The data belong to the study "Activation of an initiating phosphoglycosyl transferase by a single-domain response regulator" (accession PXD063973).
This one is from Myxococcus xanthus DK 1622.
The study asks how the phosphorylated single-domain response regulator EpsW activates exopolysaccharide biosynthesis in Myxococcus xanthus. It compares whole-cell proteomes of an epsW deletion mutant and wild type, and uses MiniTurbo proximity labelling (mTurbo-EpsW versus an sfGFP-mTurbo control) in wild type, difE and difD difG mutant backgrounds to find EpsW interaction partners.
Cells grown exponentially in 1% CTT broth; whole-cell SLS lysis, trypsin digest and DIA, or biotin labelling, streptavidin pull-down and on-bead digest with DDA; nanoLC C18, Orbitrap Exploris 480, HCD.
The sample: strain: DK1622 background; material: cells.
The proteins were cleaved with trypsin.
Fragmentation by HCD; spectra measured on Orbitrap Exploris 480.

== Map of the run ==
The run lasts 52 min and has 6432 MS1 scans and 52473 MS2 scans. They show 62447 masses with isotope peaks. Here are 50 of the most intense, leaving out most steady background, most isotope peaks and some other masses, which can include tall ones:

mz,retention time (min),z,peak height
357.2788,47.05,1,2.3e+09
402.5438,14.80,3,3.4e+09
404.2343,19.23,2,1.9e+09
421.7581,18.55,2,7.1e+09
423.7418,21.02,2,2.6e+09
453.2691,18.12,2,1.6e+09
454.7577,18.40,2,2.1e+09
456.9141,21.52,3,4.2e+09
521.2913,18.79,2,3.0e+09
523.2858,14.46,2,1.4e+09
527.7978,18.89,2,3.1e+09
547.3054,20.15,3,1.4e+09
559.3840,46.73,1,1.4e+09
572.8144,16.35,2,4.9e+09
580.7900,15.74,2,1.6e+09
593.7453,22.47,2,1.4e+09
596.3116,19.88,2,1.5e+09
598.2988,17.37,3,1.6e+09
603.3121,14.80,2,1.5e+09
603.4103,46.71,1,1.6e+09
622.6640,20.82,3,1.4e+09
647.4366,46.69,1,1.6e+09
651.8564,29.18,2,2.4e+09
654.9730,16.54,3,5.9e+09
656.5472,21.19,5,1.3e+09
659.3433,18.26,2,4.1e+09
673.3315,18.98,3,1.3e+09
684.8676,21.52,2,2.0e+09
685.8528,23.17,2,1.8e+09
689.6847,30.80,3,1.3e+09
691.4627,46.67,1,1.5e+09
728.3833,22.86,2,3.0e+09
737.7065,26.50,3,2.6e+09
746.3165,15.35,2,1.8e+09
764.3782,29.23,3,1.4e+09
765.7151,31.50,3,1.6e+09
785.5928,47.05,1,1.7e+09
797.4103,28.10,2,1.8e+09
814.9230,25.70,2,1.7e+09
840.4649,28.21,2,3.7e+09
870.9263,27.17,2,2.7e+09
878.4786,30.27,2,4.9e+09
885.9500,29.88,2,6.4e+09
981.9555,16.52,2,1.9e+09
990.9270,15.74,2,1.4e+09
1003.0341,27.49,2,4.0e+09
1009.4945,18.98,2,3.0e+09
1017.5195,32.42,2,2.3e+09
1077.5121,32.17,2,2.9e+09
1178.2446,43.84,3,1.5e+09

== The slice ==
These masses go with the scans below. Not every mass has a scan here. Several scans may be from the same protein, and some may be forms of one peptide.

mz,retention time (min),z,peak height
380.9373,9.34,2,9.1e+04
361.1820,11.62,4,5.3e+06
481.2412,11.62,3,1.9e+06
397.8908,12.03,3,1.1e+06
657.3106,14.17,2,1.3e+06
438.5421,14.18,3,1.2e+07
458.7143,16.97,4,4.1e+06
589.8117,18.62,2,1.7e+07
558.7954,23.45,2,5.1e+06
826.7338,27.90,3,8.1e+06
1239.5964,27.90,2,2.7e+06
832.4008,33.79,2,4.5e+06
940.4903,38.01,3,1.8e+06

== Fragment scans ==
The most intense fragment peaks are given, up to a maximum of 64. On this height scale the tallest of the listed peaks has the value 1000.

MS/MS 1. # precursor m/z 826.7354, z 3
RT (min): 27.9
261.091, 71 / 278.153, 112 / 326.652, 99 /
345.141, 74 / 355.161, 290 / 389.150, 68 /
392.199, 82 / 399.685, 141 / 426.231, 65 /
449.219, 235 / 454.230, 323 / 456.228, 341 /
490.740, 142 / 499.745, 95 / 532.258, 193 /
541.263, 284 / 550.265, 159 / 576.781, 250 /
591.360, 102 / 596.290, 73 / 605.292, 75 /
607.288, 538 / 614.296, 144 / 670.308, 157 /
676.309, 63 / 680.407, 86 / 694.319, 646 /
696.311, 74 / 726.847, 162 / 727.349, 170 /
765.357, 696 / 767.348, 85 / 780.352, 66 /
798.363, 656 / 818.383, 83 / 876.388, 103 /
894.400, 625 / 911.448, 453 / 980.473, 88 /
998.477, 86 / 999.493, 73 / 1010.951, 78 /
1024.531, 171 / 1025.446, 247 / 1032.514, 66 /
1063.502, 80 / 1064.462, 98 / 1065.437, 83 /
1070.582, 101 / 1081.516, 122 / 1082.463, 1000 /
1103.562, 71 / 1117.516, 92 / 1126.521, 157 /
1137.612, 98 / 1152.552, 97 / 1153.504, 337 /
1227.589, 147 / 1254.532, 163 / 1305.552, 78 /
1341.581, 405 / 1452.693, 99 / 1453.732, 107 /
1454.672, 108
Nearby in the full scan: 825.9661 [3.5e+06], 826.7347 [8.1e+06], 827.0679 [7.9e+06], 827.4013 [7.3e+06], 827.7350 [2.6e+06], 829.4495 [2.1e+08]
What each peak is: 1082.463 (y11), 765.357 (y8), 694.319 (y7), 894.400 (y9), 607.288 (y6), 1341.581 (y14), 1153.504 (y12), 454.230 (int(PAADV)), 355.161 (int(PAAD)), 541.263 (int(PAADVS)), 1025.446 (y10), 449.219 (y4), 532.258 (y5-H2O), 1024.531 (b10), 1254.532 (y13), 550.265 (y5), 1126.521 (y23++), 278.153 (y2), 1454.672 (y15), 1453.732 (b15), 876.388 (y9-H2O), 1137.612 (b11), 1064.462 (y11-H2O), 1117.516 (y23-H2O++), 680.407 (b7), 1065.437 (y11-NH3), 392.199 (y3), 345.141 (int(SEQ)), 261.091 (int(ME)), 389.150 (int(AGME)), 676.309 (y7-H2O)
Candidate sequences:
1) IIPAADVSEQISTAGMEASGTGNMK - almost certain
Protein: Alpha-1,4 glucan phosphorylase (glgP, Q1D055)

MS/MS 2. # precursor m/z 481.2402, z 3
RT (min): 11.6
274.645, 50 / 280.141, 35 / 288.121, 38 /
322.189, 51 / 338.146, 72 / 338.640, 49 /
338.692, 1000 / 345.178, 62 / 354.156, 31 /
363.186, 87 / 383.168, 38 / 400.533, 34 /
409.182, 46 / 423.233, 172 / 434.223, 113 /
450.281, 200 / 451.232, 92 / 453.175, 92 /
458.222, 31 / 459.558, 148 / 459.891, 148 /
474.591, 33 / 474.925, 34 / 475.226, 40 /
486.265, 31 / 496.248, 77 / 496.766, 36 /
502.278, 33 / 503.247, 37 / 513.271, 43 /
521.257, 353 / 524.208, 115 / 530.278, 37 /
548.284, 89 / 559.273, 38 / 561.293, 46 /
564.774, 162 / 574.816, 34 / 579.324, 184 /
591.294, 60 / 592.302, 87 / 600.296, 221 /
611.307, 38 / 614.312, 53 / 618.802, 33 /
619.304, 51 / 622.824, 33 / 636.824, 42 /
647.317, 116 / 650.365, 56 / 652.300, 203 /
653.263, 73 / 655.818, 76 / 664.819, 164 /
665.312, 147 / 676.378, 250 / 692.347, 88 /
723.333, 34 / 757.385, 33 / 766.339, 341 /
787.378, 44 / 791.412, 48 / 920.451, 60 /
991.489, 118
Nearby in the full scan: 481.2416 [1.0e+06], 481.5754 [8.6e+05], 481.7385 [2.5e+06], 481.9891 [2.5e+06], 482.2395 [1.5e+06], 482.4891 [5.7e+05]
What each peak is: 338.692 (y5++), 766.339 (b7), 676.378 (y5), 600.296 (y10++), 450.281 (y3), 579.324 (y4), 423.233 (a4), 664.819 (y11++), 564.774 (y9++), 991.489 (y8), 453.175 (int(HAED)), 451.232 (b4), 496.248 (y8++), 655.818 (y11-H2O++), 338.146 (int(EAH)), 591.294 (y10-H2O++), 920.451 (y7), 791.412 (y6), 409.182 (int(EAHA)), 280.141 (int(AHA)), 400.533 (y10+++)
Candidate sequences:
1) LEAHAEDPEFRK - almost certain
Protein: Alpha-1,4 glucan phosphorylase (glgP, Q1D055)
Probably co-isolated: AEKETLDKQASAMSAESK (4+), giving 363.186 (y3), 434.223 (y4), 521.257 (y5), 559.273 (b5), 652.300 (y6), 723.333 (y7)

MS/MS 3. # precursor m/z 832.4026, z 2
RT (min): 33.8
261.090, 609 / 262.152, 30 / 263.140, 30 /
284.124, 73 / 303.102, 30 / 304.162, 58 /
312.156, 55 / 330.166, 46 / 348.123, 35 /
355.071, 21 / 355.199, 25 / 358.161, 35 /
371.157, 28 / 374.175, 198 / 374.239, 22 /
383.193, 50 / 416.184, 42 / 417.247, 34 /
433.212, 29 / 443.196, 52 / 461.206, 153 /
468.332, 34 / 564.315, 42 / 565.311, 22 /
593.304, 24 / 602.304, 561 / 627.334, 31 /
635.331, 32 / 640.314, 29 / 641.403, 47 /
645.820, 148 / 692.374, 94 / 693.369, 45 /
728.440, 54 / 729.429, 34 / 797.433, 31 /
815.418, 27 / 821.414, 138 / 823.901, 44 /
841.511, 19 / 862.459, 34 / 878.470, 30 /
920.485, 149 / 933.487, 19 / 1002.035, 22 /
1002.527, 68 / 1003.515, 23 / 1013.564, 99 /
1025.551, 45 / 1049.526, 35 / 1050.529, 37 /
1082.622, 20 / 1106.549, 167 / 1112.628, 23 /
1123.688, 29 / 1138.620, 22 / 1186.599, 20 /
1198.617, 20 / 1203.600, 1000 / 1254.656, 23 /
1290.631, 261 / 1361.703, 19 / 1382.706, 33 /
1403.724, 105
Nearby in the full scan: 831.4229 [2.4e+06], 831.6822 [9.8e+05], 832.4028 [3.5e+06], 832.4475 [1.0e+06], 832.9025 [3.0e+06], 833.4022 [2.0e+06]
What each peak is: 1203.600 (y10), 261.090 (b2), 602.304 (y10++), 1290.631 (y11), 374.175 (b3), 1106.549 (y9), 461.206 (b4), 920.485 (y7), 645.820 (y11++), 821.414 (y6), 1403.724 (y12), 692.374 (y5), 284.124 (int(PGE)), 304.162 (y2), 312.156 (int(ELS-H2O)), 443.196 (b4-H2O), 383.193 (int(PGEV)), 330.166 (int(ELS)), 564.315 (y4), 1050.529 (y8 isotope), 1049.526 (y8), 358.161 (int(EVE)), 417.247 (y3), 433.212 (a4), 371.157 (int(SPGE)), 355.199 (int(LSPG)), 593.304 (y10-H2O++)
Candidate sequences:
1) MELSPGEVEQFIER - almost certain
Protein: Phytanoyl-CoA dioxygenase (MXAN_4531, Q1D3S4)

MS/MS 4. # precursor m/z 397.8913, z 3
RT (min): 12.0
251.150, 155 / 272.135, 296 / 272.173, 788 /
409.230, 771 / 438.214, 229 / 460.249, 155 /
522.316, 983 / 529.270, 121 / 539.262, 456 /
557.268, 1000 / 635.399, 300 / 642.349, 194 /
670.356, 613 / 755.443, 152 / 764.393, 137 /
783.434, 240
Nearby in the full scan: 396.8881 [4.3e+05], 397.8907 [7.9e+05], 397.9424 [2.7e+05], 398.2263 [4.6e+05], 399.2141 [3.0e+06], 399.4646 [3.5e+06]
What each peak is: 557.268 (b5), 522.316 (y4), 272.173 (y2), 409.230 (y3), 670.356 (b6), 539.262 (b5-H2O), 635.399 (y5), 272.135 (b2), 783.434 (b7), 438.214 (b4-H2O), 251.150 (int(IH)), 755.443 (a7), 529.270 (a5)
Candidate sequences:
1) RDPSTIIHPR - almost certain
Protein: Alpha-1,4 glucan phosphorylase (glgP, Q1D055)

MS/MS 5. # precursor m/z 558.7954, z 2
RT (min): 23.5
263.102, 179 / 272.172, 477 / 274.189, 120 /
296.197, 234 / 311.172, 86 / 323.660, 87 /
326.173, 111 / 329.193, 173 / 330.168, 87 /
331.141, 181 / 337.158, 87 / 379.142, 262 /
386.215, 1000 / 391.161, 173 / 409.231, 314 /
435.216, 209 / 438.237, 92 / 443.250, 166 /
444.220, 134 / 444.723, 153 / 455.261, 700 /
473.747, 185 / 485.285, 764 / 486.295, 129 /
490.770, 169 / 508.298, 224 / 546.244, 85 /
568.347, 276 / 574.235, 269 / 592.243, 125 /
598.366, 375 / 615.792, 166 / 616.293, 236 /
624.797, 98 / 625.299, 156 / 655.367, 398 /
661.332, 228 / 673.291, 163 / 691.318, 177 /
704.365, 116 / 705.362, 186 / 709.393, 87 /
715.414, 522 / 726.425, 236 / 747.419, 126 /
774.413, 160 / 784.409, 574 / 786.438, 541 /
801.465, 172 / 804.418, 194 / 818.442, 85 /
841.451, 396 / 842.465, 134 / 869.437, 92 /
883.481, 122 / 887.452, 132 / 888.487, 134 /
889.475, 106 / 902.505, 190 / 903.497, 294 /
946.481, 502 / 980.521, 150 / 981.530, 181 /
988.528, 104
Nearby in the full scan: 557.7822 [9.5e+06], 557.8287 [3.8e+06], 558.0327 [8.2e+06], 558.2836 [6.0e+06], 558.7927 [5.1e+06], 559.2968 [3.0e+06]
What each peak is: 386.215 (y4), 485.285 (y5), 841.451 (y8), 598.366 (y6), 726.425 (y7), 329.193 (y3), 391.161 (b4), 988.528 (y9), 709.393 (y7-NH3), 311.172 (int(VGPG))
Candidate sequences:
1) GAFDQLVGPGR - almost certain
Protein: Phytanoyl-CoA dioxygenase (MXAN_4531, Q1D3S4)
Probably co-isolated: ETSHHVLTVEDPVEFVHPR (4+), giving 272.172 (y2), 409.231 (y3), 508.298 (y4), 592.243 (b5), 655.367 (y5), 691.318 (b6), 784.409 (y6), 883.481 (y7)

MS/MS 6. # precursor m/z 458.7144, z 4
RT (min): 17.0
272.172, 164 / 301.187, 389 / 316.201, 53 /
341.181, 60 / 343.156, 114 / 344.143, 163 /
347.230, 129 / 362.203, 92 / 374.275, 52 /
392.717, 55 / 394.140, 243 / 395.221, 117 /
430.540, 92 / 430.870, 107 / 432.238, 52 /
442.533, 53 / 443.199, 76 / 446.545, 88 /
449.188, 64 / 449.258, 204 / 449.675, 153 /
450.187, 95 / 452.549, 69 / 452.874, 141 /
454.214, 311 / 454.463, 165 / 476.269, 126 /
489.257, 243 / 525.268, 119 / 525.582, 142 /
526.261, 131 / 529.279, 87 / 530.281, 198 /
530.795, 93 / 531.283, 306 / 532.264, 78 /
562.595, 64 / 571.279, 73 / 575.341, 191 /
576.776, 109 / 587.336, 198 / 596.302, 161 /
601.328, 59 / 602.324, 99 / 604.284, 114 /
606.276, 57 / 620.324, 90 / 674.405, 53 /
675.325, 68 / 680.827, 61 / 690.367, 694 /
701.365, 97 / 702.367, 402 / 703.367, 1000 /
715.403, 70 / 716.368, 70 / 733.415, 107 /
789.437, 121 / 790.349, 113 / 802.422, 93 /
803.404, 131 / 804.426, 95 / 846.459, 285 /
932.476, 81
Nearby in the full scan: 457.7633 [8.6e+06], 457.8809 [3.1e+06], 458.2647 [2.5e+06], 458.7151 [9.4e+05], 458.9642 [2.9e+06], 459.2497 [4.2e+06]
What each peak is: 454.214 (y12+++), 489.257 (y4), 454.463 (p-NH3++++), 525.582 (y14+++), 604.284 (y5), 790.349 (y7), 576.776 (y10++), 430.870 (y11+++ isotope), 430.540 (y11+++), 675.325 (y6), 449.188 (b8-NH3++), 680.827 (y12++), 606.276 (b11-NH3++), 432.238 (y3)
Candidate sequences:
1) QEDVAHAYKDADGWAR - almost certain
Protein: Alpha-1,4 glucan phosphorylase (glgP, Q1D055)

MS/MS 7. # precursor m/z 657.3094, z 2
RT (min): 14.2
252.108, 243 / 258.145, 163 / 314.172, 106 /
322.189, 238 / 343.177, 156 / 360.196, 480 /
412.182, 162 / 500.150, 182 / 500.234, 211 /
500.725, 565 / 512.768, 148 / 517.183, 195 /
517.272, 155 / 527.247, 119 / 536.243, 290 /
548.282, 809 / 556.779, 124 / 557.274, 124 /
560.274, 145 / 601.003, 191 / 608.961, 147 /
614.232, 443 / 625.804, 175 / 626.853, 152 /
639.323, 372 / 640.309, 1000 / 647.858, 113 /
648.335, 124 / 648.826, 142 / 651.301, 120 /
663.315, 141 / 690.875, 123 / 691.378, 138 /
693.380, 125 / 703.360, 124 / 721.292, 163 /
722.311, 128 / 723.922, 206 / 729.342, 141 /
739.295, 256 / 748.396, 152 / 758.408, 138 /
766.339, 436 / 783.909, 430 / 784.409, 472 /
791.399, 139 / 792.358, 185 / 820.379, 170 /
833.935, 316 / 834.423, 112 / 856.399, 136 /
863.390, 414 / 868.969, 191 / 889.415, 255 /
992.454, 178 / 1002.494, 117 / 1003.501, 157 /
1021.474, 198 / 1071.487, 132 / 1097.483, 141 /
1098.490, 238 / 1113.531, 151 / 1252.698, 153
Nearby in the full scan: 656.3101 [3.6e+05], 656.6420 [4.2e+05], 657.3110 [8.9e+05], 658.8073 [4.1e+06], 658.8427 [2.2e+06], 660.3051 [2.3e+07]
Relative to scan 2, the neutral mass is about 128.09 Da lighter. Shared peaks include scan 2's b7. Shifted by that mass, divided by the ion's charge: scan 2's y3 to 322.189 (y2 here), y5 to 548.282 (y4 here), y6 to 663.315 (y5 here), y7 to 792.358 (y6 here), y9++ to 500.725 (y8++ here).
What each peak is: 548.282 (y4), 500.725 (y8++), 766.339 (b7), 863.390 (b8), 536.243 (y9++), 322.189 (y2), 792.358 (y6), 663.315 (y5), 1071.487 (y9), 651.301 (b6), 527.247 (y9-H2O++), 314.172 (b3)
Candidate sequences:
1) LEAHAEDPEFR - almost certain
Protein: Alpha-1,4 glucan phosphorylase (glgP, Q1D055)

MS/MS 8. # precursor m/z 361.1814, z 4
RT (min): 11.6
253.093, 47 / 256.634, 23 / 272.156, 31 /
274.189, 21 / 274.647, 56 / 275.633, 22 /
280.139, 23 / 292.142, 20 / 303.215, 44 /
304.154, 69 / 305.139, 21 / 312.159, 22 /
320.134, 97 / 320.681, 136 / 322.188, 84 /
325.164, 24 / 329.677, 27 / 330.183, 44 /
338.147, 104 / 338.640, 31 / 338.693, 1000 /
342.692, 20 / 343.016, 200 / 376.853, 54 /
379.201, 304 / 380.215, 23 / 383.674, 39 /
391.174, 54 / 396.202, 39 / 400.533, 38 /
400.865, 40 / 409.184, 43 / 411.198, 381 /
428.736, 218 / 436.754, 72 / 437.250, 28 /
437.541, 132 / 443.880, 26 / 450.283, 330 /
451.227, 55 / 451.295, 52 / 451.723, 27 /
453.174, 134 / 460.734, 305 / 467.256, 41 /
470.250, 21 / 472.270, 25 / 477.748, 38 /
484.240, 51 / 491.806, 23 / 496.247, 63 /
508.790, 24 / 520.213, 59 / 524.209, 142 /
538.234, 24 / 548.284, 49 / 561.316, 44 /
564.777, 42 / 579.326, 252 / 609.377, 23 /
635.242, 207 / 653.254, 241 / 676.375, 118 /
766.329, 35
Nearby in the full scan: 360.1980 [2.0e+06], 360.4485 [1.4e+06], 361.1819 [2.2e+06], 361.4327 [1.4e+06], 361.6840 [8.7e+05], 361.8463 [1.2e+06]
The same neutral mass as scan 2, in a different charge state and at about the same time. The peaks in common include scan 2's b7, y3, y4, y5, y5++, y8++, y9++ and y10+++.
What each peak is: 338.693 (y5++), 450.283 (y3), 460.734 (y7++), 579.326 (y4), 453.174 (int(HAED)), 676.375 (y5), 338.147 (int(EAH)), 320.134 (int(EAH-H2O)), 496.247 (y8++), 451.227 (b4), 376.853 (y9+++), 561.316 (y4-H2O), 303.215 (y2), 330.183 (y5-NH3++), 409.184 (int(EAHA)), 564.777 (y9++), 400.865 (y10+++ isotope), 383.674 (b7++), 396.202 (y6++), 400.533 (y10+++), 766.329 (b7), 451.723 (y7-H2O++), 280.139 (int(AHA))
Candidate sequences:
1) LEAHAEDPEFRK - almost certain
Protein: Alpha-1,4 glucan phosphorylase (glgP, Q1D055)

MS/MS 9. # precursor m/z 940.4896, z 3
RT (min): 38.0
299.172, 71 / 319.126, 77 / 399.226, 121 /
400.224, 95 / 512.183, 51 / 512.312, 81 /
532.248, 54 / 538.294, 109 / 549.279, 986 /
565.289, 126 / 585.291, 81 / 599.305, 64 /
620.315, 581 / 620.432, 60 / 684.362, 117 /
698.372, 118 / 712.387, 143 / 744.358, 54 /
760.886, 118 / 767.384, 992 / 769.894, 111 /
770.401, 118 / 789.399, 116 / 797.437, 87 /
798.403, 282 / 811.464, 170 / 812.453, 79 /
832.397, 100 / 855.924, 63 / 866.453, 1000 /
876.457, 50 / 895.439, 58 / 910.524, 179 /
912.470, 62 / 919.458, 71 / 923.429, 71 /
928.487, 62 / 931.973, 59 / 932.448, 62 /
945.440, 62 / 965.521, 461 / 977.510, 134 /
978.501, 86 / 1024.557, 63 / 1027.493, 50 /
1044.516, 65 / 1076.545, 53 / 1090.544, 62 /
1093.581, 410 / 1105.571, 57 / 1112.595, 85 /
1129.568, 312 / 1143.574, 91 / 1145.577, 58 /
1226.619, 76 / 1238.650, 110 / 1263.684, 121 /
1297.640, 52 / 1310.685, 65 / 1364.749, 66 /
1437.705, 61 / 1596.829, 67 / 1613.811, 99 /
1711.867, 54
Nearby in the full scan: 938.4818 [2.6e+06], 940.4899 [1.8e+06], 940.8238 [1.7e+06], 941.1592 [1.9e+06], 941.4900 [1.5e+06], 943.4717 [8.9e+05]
What each peak is: 866.453 (y7), 767.384 (y6), 549.279 (y4), 620.315 (y5), 965.521 (y8), 1093.581 (y9), 910.524 (b9), 811.464 (b8), 712.387 (b7), 1263.684 (y11), 399.226 (b4), 1613.811 (b17), 797.437 (y15++), 512.312 (b5), 1226.619 (b12), 299.172 (int(GLQ)), 1364.749 (y12), 1024.557 (b10), 1437.705 (b15-H2O), 1145.577 (y22-H2O++), 532.248 (y4-NH3), 1076.545 (y9-NH3)
Candidate sequences:
1) LIN[Deamidated]GIAEVVNSDAGTTGLQVVFAPNYR - highly likely
Protein: Alpha-1,4 glucan phosphorylase (glgP, Q1D055)

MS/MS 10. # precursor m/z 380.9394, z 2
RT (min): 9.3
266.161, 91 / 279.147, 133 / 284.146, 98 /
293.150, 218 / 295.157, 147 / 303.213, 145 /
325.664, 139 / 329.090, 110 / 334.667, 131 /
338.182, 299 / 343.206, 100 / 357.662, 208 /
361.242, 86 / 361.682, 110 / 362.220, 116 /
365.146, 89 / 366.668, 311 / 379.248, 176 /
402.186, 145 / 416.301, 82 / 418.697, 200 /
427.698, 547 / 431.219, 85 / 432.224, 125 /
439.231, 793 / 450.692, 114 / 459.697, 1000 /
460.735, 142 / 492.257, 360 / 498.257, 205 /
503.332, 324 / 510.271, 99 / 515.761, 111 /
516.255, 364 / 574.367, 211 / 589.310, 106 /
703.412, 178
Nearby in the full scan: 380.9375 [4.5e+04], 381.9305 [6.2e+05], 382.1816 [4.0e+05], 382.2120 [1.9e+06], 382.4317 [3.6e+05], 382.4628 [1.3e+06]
What each peak is: none
Candidate sequences: no confident match

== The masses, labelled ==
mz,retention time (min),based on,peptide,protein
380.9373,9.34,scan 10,not assigned,-
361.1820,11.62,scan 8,LEAHAEDPEFRK,glgP
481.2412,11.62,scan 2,LEAHAEDPEFRK,glgP
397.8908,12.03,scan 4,RDPSTIIHPR,glgP
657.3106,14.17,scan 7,LEAHAEDPEFR,glgP
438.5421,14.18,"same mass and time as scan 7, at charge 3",LEAHAEDPEFR,glgP
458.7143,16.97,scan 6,QEDVAHAYKDADGWAR,glgP
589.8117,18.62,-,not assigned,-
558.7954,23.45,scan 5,GAFDQLVGPGR,Phytanoyl-CoA dioxygenase (Q1D3S4)
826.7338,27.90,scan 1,IIPAADVSEQISTAGMEASGTGNMK,glgP
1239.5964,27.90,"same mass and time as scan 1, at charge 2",IIPAADVSEQISTAGMEASGTGNMK,glgP
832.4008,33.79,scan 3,MELSPGEVEQFIER,Phytanoyl-CoA dioxygenase (Q1D3S4)
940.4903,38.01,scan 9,LIN[Deamidated]GIAEVVNSDAGTTGLQVVFAPNYR,glgP

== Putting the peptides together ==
- Scans 1, 2, 4, 6, 7, 8 and 9: 6 peptides of Alpha-1,4 glucan phosphorylase (glgP, Q1D055). These scans cover residues 522-533, 593-602, 623-649, 656-680 and 784-799 of its 834 residues.
- Scans 3 and 5: 2 peptides of Phytanoyl-CoA dioxygenase (MXAN_4531, Q1D3S4). These scans cover residues 1-14 and 75-85 of its 261 residues.